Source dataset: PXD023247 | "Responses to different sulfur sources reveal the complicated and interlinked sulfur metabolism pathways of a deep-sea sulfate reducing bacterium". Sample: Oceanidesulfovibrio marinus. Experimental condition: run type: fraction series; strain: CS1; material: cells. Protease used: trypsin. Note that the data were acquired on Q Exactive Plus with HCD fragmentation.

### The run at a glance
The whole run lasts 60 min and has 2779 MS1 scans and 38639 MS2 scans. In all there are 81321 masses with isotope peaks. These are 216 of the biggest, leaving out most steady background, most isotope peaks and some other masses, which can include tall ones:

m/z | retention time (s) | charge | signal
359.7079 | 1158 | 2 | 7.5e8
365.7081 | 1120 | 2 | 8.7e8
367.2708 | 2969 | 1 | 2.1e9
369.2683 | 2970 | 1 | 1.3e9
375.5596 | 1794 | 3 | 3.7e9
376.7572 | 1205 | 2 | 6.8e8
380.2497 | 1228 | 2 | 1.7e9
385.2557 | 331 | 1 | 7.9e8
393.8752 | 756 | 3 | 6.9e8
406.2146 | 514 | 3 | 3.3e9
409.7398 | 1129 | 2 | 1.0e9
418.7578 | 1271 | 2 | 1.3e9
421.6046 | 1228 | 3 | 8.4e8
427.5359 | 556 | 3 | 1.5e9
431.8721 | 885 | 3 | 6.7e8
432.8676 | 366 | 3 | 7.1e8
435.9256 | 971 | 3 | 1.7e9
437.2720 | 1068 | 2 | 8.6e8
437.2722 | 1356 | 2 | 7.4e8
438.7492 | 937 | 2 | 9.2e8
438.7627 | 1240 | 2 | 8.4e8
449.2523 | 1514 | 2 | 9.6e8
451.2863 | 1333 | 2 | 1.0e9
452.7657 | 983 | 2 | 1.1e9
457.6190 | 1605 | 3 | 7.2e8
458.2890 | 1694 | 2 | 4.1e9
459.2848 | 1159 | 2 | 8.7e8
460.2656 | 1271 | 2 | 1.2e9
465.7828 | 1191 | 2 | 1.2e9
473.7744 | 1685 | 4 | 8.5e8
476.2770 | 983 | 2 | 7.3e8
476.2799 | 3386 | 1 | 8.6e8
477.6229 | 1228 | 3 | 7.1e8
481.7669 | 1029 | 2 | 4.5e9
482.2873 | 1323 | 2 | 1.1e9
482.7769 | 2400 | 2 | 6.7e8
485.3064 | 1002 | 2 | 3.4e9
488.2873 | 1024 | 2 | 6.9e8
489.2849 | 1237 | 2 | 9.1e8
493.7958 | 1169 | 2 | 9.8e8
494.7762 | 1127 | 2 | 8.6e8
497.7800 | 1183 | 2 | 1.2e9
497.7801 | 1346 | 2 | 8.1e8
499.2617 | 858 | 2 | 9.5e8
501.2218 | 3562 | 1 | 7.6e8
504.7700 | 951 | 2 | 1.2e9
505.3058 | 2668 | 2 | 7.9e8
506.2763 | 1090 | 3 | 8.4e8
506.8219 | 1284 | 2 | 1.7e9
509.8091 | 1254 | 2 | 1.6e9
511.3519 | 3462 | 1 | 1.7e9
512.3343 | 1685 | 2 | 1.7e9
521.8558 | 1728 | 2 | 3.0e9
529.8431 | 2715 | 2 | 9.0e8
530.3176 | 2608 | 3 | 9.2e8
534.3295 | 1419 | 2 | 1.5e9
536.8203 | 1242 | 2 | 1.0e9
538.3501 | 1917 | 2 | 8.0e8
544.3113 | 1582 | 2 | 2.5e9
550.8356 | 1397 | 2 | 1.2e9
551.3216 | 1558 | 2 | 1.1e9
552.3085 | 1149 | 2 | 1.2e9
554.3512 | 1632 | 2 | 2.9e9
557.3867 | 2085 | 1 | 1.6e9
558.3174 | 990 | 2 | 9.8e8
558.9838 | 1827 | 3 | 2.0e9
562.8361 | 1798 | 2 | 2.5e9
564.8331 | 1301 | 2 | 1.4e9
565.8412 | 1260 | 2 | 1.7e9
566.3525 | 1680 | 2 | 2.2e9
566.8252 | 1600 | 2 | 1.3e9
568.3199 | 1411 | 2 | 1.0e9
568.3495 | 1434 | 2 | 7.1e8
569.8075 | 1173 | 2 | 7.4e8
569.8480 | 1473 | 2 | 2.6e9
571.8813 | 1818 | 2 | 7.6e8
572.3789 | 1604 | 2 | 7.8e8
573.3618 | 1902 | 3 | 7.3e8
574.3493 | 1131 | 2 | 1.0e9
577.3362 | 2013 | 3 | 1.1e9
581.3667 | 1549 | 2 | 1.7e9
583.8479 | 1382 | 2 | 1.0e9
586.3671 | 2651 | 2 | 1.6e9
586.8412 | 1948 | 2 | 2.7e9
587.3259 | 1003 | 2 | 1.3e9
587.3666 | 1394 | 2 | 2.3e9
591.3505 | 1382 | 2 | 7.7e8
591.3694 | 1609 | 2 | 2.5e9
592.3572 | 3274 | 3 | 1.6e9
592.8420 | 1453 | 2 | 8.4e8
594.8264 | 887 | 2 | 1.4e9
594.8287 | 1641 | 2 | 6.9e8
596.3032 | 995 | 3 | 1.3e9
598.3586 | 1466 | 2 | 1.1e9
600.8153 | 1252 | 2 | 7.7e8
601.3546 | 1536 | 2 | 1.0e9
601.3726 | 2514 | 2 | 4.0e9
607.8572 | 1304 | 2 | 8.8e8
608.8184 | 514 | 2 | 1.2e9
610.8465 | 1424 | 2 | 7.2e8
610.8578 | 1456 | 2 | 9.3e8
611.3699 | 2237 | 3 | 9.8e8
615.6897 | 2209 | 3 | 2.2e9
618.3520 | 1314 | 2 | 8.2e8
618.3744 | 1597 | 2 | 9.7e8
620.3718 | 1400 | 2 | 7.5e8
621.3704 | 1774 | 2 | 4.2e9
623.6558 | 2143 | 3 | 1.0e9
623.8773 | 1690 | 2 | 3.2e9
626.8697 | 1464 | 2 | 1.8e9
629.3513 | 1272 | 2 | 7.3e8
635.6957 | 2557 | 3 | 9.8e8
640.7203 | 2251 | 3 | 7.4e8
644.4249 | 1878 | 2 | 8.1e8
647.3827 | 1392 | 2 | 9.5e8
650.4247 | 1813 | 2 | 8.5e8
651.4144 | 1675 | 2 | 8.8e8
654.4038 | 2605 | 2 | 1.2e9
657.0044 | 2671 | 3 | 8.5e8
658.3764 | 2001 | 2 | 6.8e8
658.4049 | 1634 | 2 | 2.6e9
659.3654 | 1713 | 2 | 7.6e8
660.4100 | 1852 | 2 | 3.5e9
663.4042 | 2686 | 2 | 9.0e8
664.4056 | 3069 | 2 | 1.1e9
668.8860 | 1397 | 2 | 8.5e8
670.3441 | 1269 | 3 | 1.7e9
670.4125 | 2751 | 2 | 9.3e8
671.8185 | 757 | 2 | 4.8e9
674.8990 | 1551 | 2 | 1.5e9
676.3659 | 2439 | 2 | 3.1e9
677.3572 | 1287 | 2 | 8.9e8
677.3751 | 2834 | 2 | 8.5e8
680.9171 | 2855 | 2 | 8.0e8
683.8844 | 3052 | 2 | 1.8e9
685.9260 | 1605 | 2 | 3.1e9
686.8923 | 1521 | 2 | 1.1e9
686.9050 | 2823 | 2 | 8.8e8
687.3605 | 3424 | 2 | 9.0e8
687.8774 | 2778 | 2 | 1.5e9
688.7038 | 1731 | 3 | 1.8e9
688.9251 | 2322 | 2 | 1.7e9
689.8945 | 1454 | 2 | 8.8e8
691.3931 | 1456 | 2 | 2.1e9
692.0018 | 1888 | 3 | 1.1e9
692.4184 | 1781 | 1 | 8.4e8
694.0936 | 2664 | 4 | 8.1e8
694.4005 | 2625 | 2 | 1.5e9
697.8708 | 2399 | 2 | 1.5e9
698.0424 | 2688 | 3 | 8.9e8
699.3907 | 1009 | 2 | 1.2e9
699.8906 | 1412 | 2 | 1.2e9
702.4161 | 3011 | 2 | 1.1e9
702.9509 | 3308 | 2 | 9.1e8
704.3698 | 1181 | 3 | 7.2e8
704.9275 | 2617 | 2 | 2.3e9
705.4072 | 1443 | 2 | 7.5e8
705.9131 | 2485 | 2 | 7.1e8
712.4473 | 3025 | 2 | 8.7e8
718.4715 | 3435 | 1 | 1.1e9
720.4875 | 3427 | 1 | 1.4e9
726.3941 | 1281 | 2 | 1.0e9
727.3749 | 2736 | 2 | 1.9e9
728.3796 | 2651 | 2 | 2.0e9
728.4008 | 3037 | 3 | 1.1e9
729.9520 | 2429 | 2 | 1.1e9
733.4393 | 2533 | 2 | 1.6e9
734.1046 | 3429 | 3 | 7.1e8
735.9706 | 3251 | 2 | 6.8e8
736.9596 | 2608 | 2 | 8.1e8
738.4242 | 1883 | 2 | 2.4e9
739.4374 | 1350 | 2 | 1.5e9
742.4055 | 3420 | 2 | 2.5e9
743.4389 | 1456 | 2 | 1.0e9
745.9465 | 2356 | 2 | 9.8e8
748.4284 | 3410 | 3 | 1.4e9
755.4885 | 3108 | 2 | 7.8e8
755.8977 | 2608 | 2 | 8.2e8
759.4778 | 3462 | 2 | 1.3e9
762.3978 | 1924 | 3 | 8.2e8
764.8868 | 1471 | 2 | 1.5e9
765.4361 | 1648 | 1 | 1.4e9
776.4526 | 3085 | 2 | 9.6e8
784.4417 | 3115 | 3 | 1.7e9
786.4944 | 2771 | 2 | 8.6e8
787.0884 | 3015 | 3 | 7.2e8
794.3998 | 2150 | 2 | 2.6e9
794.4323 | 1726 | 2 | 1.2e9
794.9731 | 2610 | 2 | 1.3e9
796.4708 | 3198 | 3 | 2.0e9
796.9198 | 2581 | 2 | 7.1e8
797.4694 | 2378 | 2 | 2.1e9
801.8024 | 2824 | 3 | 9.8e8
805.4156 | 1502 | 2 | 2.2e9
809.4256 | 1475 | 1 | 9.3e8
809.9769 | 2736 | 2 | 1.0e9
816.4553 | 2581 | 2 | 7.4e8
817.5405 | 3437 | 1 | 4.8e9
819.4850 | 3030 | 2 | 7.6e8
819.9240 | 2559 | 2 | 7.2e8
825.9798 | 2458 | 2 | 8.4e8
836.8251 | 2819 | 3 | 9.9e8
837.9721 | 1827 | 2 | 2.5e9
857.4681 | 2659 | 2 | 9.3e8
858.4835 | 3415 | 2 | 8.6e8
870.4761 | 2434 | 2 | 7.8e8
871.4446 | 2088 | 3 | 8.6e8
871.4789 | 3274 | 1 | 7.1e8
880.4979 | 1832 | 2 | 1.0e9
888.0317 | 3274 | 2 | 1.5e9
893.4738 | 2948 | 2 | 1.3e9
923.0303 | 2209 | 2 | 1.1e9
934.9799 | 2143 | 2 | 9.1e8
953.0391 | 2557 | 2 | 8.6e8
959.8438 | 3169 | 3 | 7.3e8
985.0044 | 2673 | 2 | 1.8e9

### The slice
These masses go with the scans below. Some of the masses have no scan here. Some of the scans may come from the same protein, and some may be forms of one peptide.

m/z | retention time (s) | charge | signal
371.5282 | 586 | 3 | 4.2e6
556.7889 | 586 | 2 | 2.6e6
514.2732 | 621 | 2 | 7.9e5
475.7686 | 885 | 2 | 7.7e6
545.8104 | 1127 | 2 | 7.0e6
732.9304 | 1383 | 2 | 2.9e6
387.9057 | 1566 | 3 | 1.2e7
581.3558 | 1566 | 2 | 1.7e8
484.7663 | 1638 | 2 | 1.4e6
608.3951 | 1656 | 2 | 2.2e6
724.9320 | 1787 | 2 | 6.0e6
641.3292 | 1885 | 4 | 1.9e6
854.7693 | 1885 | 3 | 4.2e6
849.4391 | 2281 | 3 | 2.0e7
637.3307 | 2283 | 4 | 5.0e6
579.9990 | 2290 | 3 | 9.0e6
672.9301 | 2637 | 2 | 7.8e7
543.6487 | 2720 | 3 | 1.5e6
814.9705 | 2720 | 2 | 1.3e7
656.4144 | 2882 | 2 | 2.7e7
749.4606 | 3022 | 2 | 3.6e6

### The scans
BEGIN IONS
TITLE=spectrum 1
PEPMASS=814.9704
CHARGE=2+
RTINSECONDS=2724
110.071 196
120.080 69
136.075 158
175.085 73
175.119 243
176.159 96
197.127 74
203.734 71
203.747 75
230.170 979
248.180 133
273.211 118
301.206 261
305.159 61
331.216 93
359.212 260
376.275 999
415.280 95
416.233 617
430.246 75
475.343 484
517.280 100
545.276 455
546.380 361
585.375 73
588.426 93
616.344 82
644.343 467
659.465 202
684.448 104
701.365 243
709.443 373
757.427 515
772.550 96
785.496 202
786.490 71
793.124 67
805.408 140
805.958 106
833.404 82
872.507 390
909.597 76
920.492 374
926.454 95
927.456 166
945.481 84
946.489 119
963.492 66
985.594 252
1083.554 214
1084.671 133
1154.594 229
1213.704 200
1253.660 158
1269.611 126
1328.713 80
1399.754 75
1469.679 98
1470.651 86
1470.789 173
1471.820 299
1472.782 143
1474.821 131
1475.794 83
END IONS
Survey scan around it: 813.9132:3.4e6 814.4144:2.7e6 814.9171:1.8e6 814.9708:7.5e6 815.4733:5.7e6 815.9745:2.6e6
Candidate sequences:
#1 [TMT6plex]-ADEVLYYAVK[TMT6plex], secure
From: Cell division protein FtsZ (ftsZ, A0A6P1ZMH0)
Peak annotations: immonium Y 136.075, tag ion 230.170, a1 273.211, b1 301.206, y1 376.275, b2 416.233, y2 475.343, a3 517.280, b3 545.276, y3 546.380, b4 644.343, y4 709.443, b5 757.427, precursor-H2O 2+ 805.958, y5 872.507, b6 920.492, y6 985.594, b7 1083.554, b8 1154.594, y8 1213.704, b9 1253.660
Apparently also in the isolation window: [TMT6plex]-AIAFDSEIDNQTHLAIVK[TMT6plex], 3+, precursor 815.13. Ions: y3 588.426, y4 659.465, y5 772.550, b7 963.492

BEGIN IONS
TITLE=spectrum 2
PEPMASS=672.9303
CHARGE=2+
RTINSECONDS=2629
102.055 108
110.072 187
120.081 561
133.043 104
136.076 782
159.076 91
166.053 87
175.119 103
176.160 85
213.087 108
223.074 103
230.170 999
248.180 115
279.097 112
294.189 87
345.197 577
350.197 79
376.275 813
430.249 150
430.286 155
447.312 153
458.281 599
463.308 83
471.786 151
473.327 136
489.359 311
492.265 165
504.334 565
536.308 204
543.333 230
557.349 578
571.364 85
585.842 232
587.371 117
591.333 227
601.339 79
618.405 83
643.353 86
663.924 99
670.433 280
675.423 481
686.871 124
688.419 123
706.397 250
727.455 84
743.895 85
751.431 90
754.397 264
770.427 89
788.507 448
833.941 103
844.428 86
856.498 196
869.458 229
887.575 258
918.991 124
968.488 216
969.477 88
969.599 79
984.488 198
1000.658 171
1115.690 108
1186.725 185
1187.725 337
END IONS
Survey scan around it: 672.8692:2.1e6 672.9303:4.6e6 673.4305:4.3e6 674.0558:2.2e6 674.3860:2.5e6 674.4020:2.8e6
Candidate sequences:
#1 [TMT6plex]-DIVLGELK[TMT6plex], secure
From: Cyclic pyranopterin monophosphate synthase (moaC, A0A6P1ZH41)
Peak annotations: immonium E 102.055, tag ion 230.170, b1 345.197, y1 376.275, a2 430.286, b2 458.281, y2 489.359, b3 557.349, y3 618.405, precursor-H2O 2+ 663.924, b4 670.433, y4 675.423, b5 727.455, y5 788.507, b6 856.498, y6 887.575, y7 1000.658
Apparently also in the isolation window: [TMT6plex]-FDVYVDPDK[TMT6plex]EAVVTM[Oxidation]GAK[TMT6plex], 4+, precursor 672.62. Ions: y2 447.312, b2 492.265, y3 504.334, b3 591.333, b4 754.397, b6 968.488

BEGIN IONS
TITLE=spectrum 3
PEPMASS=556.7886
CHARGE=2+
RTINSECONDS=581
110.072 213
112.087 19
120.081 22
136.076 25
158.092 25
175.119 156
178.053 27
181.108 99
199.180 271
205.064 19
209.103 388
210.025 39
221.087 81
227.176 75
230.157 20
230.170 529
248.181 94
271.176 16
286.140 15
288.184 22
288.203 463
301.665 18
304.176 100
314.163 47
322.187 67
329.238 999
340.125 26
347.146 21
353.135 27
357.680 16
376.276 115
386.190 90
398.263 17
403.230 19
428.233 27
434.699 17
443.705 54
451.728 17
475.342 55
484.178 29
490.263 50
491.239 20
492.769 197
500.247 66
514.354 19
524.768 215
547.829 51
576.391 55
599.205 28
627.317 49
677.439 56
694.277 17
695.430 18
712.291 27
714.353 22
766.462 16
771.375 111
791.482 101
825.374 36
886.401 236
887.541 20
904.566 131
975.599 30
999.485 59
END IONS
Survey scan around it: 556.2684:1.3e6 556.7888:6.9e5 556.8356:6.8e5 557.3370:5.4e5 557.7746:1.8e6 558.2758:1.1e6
Candidate sequences:
#1 ILDGSHSDLR, secure
From: Glyceraldehyde-3-phosphate dehydrogenase (gap, A0A6P1ZHM0)
Peak annotations: immonium H 110.072, immonium R-NH3 112.087, y1-NH3 158.092, y1 175.119, a2 199.180, b2 227.176, y2-NH3 271.176, int(LDG) 286.140, y2 288.203, y5 2+ 314.163, int(HSD) 340.125, y6 2+ 357.680, y7 2+ 386.190, y3 403.230, y8-H2O 2+ 434.699, y8 2+ 443.705, y4 490.263, y9-H2O 2+ 491.239, y9 2+ 500.247, y5 627.317, y6 714.353, y7 771.375, b8 825.374, y8 886.401, y9 999.485

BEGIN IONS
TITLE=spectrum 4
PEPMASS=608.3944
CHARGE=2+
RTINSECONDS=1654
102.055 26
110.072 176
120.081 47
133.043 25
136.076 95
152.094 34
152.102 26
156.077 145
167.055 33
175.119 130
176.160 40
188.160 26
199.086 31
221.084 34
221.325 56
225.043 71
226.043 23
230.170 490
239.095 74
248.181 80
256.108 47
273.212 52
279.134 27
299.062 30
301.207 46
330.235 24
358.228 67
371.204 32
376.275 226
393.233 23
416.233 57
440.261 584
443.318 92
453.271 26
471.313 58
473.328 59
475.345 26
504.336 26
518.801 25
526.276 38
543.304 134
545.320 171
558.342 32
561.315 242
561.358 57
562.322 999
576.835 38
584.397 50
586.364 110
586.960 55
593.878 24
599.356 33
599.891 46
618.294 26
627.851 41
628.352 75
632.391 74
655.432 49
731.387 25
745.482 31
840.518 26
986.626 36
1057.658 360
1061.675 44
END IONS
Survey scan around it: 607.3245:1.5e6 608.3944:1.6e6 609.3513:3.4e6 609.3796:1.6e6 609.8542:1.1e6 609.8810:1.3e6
Candidate sequences:
#1 [TMT6plex]-IAGIQAGK[TMT6plex], uncertain
From: Cyclic pyranopterin monophosphate synthase (moaC, A0A6P1ZH41), if the peptide is right
Peak annotations: tag ion 230.170, y1 376.275, y6-NH3 2+ 393.233, a3 443.318, b3 471.313, y3 504.336, b4 584.397, precursor-NH3 2+ 599.891, y4 632.391, y5 745.482, b7 840.518

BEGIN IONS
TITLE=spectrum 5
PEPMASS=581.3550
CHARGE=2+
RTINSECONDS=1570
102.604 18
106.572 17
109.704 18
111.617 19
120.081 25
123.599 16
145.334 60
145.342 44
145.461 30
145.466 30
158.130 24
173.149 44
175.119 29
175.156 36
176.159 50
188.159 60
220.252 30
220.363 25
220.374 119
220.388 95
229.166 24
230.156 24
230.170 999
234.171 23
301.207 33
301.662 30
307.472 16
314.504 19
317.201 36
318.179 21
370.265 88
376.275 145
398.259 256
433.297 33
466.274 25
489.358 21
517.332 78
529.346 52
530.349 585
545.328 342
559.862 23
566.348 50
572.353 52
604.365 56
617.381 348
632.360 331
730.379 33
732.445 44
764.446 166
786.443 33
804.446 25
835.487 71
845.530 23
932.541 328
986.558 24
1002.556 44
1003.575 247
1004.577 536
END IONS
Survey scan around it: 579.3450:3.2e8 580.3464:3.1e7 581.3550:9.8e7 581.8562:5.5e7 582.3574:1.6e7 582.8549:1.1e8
Candidate sequences:
#1 [TMT6plex]-PAFSPGK[TMT6plex], secure
From: HU family DNA-binding protein (DQK91_09315, A0A6P1ZGJ5)
Peak annotations: immonium F 120.081, tag ion 230.170, a2 370.265, y1 376.275, b2 398.259, y2 433.297, a3 517.332, y3 530.349, b3 545.328, precursor-H2O 2+ 572.353, a4 604.365, y4 617.381, b4 632.360, y5 764.446, y6 835.487

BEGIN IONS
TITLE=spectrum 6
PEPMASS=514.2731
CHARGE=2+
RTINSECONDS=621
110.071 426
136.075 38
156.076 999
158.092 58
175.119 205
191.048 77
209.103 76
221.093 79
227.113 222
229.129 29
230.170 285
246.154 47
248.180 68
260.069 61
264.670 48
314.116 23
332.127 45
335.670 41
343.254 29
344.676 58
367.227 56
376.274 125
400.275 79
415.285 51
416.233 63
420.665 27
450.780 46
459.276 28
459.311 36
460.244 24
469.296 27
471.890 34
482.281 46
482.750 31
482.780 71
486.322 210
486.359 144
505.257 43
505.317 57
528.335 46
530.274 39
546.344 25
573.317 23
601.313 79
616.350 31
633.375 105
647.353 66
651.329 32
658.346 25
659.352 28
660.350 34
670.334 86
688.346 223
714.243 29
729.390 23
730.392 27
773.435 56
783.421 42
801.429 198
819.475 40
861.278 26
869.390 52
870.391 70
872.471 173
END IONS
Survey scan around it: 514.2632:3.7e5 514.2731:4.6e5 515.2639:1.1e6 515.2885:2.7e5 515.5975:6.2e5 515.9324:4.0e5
Candidate sequences:
#1 [TMT6plex]-ADNASLAH, secure
From: Glyceraldehyde-3-phosphate dehydrogenase (gap, A0A6P1ZHM0)
Peak annotations: immonium H 110.071, y1 156.076, y2-H2O 209.103, y2 227.113, tag ion 230.170, b2 416.233, b3 530.274, a4 573.317, b4 601.313, a5 660.350, b5-H2O 670.334, b5 688.346, a6 773.435, b6-H2O 783.421, b6 801.429, b7 872.471

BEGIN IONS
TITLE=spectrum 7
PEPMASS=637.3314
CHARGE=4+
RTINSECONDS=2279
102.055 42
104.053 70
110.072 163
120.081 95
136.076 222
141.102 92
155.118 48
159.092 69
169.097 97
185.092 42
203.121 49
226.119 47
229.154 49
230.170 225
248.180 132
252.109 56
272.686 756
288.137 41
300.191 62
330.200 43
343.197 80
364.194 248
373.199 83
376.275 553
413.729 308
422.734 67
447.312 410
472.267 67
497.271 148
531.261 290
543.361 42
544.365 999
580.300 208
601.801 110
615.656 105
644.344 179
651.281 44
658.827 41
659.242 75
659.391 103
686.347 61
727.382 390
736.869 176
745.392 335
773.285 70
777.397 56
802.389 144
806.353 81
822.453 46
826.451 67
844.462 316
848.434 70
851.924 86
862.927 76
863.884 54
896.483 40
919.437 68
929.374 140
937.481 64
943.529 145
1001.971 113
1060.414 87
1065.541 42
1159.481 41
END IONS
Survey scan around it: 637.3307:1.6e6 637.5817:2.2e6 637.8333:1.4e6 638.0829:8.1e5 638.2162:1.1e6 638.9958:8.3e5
Candidate sequences:
#1 [TMT6plex]-DADITVVMGVNHQDYDPAK[TMT6plex], secure
From: Glyceraldehyde-3-phosphate dehydrogenase (gap, A0A6P1ZHM0)
Peak annotations: immonium M 104.053, immonium H 110.072, immonium Y 136.076, int(PA-CO) 141.102, int(PA) 169.097, tag ion 230.170, int(NH) 252.109, y3 2+ 272.686, int(VMG) 288.137, int(TVV) 300.191, y4 2+ 330.200, y1 376.275, y2 447.312, b3 531.261, y3 544.365, y8 2+ 601.801, b4 644.344, y9 2+ 658.827, y4 659.391, b5-H2O 727.382, y11 2+ 736.869, b5 745.392, y12 2+ 802.389, y5 822.453, b6-H2O 826.451, b6 844.462, y13 2+ 851.924, b14 2+ 862.927, y6 937.481, b7 943.529, b16 2+ 1001.971, y7 1065.541

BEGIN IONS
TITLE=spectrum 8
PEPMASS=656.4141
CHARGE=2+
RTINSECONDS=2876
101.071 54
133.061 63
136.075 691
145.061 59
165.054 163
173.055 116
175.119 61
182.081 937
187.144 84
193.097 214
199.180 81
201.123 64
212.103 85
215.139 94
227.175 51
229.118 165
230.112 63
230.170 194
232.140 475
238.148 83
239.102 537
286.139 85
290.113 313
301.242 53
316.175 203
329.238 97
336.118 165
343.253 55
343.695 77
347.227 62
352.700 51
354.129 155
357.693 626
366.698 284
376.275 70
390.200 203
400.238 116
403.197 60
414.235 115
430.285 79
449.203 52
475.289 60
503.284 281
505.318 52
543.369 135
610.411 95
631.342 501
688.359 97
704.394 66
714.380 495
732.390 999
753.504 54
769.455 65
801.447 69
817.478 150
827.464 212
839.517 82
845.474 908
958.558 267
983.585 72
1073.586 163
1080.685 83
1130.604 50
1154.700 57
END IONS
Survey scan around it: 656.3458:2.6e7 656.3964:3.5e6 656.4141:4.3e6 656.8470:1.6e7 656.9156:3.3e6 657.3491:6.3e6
Candidate sequences:
#1 [TMT6plex]-VTLPIIVDGR, probable
From: KAP NTPase domain-containing protein (E8L03_04875, A0ABX6NCH2)
Peak annotations: y1 175.119, tag ion 230.170, y2 232.140, a1 301.242, b1 329.238, b2 430.285, b3 543.369, b5 753.504, y7 769.455, y9 983.585, b8 1080.685

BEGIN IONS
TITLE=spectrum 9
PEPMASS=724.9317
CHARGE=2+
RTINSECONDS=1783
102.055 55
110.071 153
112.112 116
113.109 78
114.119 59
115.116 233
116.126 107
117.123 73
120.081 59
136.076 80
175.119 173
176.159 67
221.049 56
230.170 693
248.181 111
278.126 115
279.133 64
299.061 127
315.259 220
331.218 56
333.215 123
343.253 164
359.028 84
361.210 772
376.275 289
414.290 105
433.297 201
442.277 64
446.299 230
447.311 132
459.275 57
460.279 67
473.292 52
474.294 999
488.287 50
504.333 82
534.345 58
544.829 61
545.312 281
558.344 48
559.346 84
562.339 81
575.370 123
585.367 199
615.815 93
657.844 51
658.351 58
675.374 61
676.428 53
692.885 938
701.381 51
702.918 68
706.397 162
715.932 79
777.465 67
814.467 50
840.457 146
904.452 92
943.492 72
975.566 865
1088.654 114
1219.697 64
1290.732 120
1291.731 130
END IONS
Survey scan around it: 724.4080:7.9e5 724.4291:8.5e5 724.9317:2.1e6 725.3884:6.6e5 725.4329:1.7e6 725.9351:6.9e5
Candidate sequences:
#1 [TMT6plex]-MIPTTTGAAK[TMT6plex], secure
From: Glyceraldehyde-3-phosphate dehydrogenase (gap, A0A6P1ZHM0)
Peak annotations: tag ion 230.170, a1 333.215, b1 361.210, y1 376.275, a2 446.299, y2 447.311, b2 474.294, y8 2+ 488.287, y9 2+ 544.829, y4-NH3 558.344, y4 575.370, y6 777.465, y8 975.566, y9 1088.654

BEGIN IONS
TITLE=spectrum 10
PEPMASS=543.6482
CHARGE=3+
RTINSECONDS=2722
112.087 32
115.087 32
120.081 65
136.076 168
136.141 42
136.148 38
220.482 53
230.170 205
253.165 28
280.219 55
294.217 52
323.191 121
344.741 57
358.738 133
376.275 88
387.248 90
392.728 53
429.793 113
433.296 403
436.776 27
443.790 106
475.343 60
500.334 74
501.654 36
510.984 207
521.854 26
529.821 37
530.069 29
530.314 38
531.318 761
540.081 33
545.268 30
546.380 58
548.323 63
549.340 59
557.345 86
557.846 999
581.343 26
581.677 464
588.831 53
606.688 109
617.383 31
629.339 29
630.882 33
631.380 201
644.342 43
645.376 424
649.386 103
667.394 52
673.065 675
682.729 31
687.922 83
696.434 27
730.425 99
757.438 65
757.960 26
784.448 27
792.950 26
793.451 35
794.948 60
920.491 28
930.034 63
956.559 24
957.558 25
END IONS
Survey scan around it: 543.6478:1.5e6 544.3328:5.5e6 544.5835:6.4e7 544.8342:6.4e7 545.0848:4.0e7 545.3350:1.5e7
Same neutral mass as scan 1, in a different charge state and at about the same time. Shared peaks include scan 1's b4, b6, y1, y2 and y3.
Candidate sequences:
#1 [TMT6plex]-ADEVLYYAVK[TMT6plex], probable
From: Cell division protein FtsZ (ftsZ, A0A6P1ZMH0)
Peak annotations: immonium Y 136.076, tag ion 230.170, y1 376.275, y2 475.343, y3 546.380, b4 644.342, b6 920.491

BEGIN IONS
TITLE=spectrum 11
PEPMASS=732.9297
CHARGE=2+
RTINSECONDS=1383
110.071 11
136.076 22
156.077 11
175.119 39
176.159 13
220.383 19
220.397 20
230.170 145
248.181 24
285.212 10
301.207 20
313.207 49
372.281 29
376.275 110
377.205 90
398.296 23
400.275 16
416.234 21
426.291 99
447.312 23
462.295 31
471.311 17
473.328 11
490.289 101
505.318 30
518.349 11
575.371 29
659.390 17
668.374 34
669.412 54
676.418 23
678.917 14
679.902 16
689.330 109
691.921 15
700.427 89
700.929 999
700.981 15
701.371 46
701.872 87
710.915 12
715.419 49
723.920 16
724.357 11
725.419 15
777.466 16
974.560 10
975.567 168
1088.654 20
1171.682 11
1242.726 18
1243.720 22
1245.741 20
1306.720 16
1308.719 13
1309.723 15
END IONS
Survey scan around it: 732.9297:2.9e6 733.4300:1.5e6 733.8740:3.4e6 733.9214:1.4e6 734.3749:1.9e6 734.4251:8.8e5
Relative to scan 9, the neutral mass is about 16.00 Da heavier. The peaks in common include that scan's y1, y2, y4, y6, y8 and y9. Moved by the same mass: scan 9's b1 to 377.205, b2 to 490.289.
Candidate sequences:
#1 [TMT6plex]-M[Oxidation]IPTTTGAAK[TMT6plex], secure
From: Glyceraldehyde-3-phosphate dehydrogenase (gap, A0A6P1ZHM0)
Peak annotations: tag ion 230.170, y1 376.275, b1 377.205, b2-CH4SO 426.291, y2 447.312, a2 462.295, b2 490.289, y3 518.349, y4 575.371, y5-NH3 659.390, y5 676.418, precursor-CH4SO 2+ 700.929, precursor-H2O 2+ 723.920, y6 777.466, y8 975.567, y9 1088.654

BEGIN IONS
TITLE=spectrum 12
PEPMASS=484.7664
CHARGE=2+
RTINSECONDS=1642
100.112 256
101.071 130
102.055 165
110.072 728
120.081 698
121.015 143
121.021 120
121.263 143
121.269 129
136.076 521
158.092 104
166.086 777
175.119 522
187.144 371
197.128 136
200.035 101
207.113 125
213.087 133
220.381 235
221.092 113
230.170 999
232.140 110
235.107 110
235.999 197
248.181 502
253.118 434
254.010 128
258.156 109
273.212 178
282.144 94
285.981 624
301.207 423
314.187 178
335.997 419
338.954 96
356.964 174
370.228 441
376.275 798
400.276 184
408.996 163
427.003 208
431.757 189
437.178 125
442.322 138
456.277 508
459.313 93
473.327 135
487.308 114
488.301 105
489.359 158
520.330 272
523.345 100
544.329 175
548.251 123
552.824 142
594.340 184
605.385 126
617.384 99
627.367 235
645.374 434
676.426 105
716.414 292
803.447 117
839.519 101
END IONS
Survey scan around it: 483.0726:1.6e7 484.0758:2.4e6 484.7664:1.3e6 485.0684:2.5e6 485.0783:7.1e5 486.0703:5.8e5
Candidate sequences:
#1 [TMT6plex]-AVSGTASF, secure
From: KAP NTPase domain-containing protein (E8L03_04875, A0ABX6NCH2)
Peak annotations: immonium F 120.081, y1 166.086, tag ion 230.170, y2-H2O 235.107, y2 253.118, a1 273.212, b1 301.207, b2 400.276, a3 459.313, b3 487.308, b4 544.329, a5 617.384, b5-H2O 627.367, b5 645.374, b6 716.414, b7 803.447

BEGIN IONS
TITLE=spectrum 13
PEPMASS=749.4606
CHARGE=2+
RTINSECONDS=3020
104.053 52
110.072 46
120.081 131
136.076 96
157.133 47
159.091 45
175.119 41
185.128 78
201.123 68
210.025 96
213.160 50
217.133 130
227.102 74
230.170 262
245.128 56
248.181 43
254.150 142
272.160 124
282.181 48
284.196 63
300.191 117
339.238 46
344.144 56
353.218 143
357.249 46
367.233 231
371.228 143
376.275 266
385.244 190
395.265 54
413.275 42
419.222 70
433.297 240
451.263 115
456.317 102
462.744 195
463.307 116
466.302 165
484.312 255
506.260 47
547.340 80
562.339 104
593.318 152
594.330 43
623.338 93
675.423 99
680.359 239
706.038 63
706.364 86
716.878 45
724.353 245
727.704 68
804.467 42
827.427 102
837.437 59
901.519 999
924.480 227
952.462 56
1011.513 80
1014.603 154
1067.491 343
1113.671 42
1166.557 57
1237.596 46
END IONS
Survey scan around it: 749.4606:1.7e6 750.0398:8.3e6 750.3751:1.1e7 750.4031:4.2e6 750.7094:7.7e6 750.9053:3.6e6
Candidate sequences:
#1 ALSLVIPELEGK[TMT6plex], secure
From: Glyceraldehyde-3-phosphate dehydrogenase (gap, A0A6P1ZHM0)
Peak annotations: a2 157.133, b2 185.128, int(LS) 201.123, int(LV) 213.160, int(PE) 227.102, tag ion 230.170, b3-H2O 254.150, b3 272.160, int(SLV-H2O) 282.181, int(SLV) 300.191, a4 357.249, b4-H2O 367.233, y1 376.275, b4 385.244, int(LSLV) 413.275, y2 433.297, y6 2+ 451.263, a5 456.317, b5-H2O 466.302, b5 484.312, y3 562.339, y4 675.423, y5 804.467, y6 901.519, y7 1014.603, y8 1113.671

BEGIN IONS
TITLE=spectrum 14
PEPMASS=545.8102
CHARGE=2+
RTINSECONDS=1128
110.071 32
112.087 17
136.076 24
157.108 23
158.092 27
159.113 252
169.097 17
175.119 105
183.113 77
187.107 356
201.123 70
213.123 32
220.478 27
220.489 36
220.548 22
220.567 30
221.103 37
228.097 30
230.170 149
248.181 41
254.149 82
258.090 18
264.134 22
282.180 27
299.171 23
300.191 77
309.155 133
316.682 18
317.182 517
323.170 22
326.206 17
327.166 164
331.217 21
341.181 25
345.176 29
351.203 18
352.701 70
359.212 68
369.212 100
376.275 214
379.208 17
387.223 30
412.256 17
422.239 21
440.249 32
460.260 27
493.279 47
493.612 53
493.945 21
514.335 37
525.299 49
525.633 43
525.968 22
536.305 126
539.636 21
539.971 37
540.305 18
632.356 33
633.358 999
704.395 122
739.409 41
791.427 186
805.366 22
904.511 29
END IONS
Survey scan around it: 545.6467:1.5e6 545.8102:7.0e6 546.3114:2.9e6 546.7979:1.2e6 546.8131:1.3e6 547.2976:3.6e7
Candidate sequences:
#1 SVISAPC[Carbamidomethyl]K[TMT6plex], secure
From: Glyceraldehyde-3-phosphate dehydrogenase (gap, A0A6P1ZHM0)
Peak annotations: a2 159.113, b2-H2O 169.097, int(IS-H2O) 183.113, b2 187.107, int(IS) 201.123, tag ion 230.170, int(PC[Carbamidomethyl]) 258.090, b3-H2O 282.180, b3 300.191, y4 2+ 352.701, b4-H2O 369.212, y1 376.275, b4 387.223, b5-H2O 440.249, y2 536.305, y3 633.358, y4 704.395, y5 791.427, y6 904.511

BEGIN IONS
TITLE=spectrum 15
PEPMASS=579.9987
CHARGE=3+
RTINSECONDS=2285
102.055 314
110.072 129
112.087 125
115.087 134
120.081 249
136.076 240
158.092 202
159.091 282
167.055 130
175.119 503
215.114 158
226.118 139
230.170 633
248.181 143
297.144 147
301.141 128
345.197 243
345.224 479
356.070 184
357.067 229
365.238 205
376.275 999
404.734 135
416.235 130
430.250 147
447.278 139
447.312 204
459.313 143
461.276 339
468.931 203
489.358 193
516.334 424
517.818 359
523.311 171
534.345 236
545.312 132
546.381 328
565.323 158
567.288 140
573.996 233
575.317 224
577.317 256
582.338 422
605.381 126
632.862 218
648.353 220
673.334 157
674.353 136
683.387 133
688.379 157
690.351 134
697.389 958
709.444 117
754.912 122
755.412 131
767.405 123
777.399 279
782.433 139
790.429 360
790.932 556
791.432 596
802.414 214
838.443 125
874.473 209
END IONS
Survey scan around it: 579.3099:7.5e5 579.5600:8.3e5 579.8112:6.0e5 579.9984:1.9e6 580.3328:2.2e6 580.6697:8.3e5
Candidate sequences:
#1 [TMT6plex]-DLSNEQLYGLK[TMT6plex], secure
From: KAP NTPase domain-containing protein (E8L03_04875, A0ABX6NCH2)
Peak annotations: immonium E 102.055, immonium Y 136.076, tag ion 230.170, b1 345.197, y1 376.275, y2 489.358, b3 545.312, y3 546.381, precursor-H2O 3+ 573.996, y4 709.444

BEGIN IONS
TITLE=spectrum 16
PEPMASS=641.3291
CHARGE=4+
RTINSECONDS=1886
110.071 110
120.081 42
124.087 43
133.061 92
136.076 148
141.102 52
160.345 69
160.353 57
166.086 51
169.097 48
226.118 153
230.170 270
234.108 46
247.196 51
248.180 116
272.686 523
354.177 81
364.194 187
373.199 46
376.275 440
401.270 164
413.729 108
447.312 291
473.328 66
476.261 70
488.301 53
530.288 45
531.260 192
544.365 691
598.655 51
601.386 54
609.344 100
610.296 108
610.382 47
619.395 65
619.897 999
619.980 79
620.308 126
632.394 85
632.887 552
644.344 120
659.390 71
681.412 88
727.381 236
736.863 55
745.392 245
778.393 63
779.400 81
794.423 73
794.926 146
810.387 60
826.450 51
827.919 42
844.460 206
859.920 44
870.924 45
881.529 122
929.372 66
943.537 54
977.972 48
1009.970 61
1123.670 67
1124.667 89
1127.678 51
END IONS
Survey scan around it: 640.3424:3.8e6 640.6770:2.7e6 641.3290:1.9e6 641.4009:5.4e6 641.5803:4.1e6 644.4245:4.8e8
Compared with scan 7, the neutral mass is about 15.99 Da heavier. Recurring here: scan 7's b6, b7, y1, y2, y3, y3 2+, y4 and y11 2+. Shifted by that mass, divided by the ion's charge: scan 7's b14 2+ to 870.924, b16 2+ to 1009.970, y12 2+ to 810.387, y13 2+ to 859.920.
Candidate sequences:
#1 [TMT6plex]-DADITVVM[Oxidation]GVNHQDYDPAK[TMT6plex], secure
From: Glyceraldehyde-3-phosphate dehydrogenase (gap, A0A6P1ZHM0)
Peak annotations: immonium H 110.071, immonium Y 136.076, int(PA-CO) 141.102, int(PA) 169.097, tag ion 230.170, y3 2+ 272.686, y1 376.275, y2 447.312, b3 531.260, y3 544.365, b4 644.344, y4 659.390, b5-H2O 727.381, y11 2+ 736.863, b5 745.392, y12 2+ 810.387, b6-H2O 826.450, y13-CH4SO 2+ 827.919, b6 844.460, y13 2+ 859.920, b14 2+ 870.924, b7 943.537, b16 2+ 1009.970

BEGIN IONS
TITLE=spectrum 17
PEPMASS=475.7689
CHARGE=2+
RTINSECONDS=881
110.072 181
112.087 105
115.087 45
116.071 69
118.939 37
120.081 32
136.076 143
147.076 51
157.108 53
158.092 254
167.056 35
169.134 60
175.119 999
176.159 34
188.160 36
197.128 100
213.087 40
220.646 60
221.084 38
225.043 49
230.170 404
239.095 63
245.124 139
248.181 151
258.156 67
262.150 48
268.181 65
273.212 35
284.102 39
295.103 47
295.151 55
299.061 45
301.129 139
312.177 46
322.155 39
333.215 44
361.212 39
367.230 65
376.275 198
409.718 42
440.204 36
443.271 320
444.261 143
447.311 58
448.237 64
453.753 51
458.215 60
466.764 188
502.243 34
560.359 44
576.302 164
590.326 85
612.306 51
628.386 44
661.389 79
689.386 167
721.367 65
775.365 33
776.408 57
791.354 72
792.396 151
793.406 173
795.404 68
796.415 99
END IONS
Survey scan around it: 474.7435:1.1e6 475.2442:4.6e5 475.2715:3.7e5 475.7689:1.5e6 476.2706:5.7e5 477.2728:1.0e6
Candidate sequences:
#1 [TMT6plex]-MGTGISR, probable
From: Cell division protein FtsZ (ftsZ, A0A6P1ZMH0)
Peak annotations: immonium R-NH3 112.087, y1-H2O 157.108, y1-NH3 158.092, y1 175.119, tag ion 230.170, y2-NH3 245.124, y2 262.150, a1 333.215, b1 361.212, precursor-H2O 2+ 466.764, b4 576.302, y6 590.326, a5 661.389, b5 689.386

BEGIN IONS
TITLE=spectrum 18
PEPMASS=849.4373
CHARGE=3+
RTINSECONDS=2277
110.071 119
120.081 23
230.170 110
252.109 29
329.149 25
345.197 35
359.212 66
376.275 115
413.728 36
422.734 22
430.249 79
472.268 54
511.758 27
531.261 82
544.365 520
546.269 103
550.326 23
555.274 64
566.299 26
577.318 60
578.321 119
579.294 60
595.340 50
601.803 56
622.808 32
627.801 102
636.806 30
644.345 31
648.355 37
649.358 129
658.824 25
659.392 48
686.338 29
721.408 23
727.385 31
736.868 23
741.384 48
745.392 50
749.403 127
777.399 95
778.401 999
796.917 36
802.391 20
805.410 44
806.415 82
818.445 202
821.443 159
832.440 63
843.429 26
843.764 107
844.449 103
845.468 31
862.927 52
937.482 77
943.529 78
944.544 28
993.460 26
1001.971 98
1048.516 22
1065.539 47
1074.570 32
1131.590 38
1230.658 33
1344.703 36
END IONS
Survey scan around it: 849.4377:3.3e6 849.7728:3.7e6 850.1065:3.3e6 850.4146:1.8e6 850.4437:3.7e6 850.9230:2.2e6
Same neutral mass as scan 7, at another charge and at about the same time. Recurring here: scan 7's y3, y4, y6, y7, y8 2+, y9 2+, y11 2+ and y12 2+.
Candidate sequences:
#1 [TMT6plex]-DADITVVMGVNHQDYDPAK[TMT6plex], secure
From: Glyceraldehyde-3-phosphate dehydrogenase (gap, A0A6P1ZHM0)
Peak annotations: immonium H 110.071, tag ion 230.170, b1 345.197, y1 376.275, b3 531.261, y3 544.365, y8 2+ 601.803, b4 644.345, y9 2+ 658.824, y4 659.392, b5-H2O 727.385, y11 2+ 736.868, b12 2+ 741.384, b5 745.392, y12 2+ 802.391, b13 2+ 805.410, precursor-H2O 3+ 843.429, precursor-NH3 3+ 843.764, b14 2+ 862.927, y6 937.482, b7 943.529, b16-NH3 2+ 993.460, b16 2+ 1001.971, y7-NH3 1048.516, y7 1065.539, b8 1074.570, b9 1131.590, b10 1230.658, b11 1344.703

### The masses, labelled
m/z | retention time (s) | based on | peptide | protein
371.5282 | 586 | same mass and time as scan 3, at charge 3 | ILDGSHSDLR | gap
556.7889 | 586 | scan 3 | ILDGSHSDLR | gap
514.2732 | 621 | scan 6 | [TMT6plex]-ADNASLAH | gap
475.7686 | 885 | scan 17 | [TMT6plex]-MGTGISR | ftsZ
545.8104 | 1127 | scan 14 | SVISAPC[Carbamidomethyl]K[TMT6plex] | gap
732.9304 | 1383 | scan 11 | [TMT6plex]-M[Oxidation]IPTTTGAAK[TMT6plex] | gap
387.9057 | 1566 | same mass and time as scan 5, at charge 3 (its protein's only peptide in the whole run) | [TMT6plex]-PAFSPGK[TMT6plex] | HU family DNA-binding protein (A0A6P1ZGJ5) (rests on one peptide)
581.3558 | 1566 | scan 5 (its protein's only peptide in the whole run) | [TMT6plex]-PAFSPGK[TMT6plex] | HU family DNA-binding protein (A0A6P1ZGJ5) (rests on one peptide)
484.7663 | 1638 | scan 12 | [TMT6plex]-AVSGTASF | KAP NTPase domain-containing protein (A0ABX6NCH2)
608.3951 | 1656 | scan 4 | [TMT6plex]-IAGIQAGK[TMT6plex] (only a guess) | moaC, if the peptide is right
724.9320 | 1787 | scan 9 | [TMT6plex]-MIPTTTGAAK[TMT6plex] | gap
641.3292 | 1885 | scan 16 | [TMT6plex]-DADITVVM[Oxidation]GVNHQDYDPAK[TMT6plex] | gap
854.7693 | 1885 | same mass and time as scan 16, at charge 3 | [TMT6plex]-DADITVVM[Oxidation]GVNHQDYDPAK[TMT6plex] | gap
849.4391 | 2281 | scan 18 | [TMT6plex]-DADITVVMGVNHQDYDPAK[TMT6plex] | gap
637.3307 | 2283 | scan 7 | [TMT6plex]-DADITVVMGVNHQDYDPAK[TMT6plex] | gap
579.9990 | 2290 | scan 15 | [TMT6plex]-DLSNEQLYGLK[TMT6plex] | KAP NTPase domain-containing protein (A0ABX6NCH2)
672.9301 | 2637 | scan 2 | [TMT6plex]-DIVLGELK[TMT6plex] | moaC
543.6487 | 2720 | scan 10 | [TMT6plex]-ADEVLYYAVK[TMT6plex] | ftsZ
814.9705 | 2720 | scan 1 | [TMT6plex]-ADEVLYYAVK[TMT6plex] | ftsZ
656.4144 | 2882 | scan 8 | [TMT6plex]-VTLPIIVDGR | KAP NTPase domain-containing protein (A0ABX6NCH2)
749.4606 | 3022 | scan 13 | ALSLVIPELEGK[TMT6plex] | gap

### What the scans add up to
- Scans 1, 10 and 17: 2 peptides of Cell division protein FtsZ (ftsZ, A0A6P1ZMH0). These scans cover residues 186-195 and 226-232 of its 434 residues.
- Scans 3, 6, 7, 9, 11, 13, 14, 16 and 18: 6 peptides of Glyceraldehyde-3-phosphate dehydrogenase (gap, A0A6P1ZHM0). These scans cover residues 36-43, 115-141, 185-194 and 203-224 of its 332 residues.
- Scans 8, 12 and 15: 3 peptides of KAP NTPase domain-containing protein (E8L03_04875, A0ABX6NCH2). These scans cover residues 88-95, 443-452 and 527-537 of its 600 residues.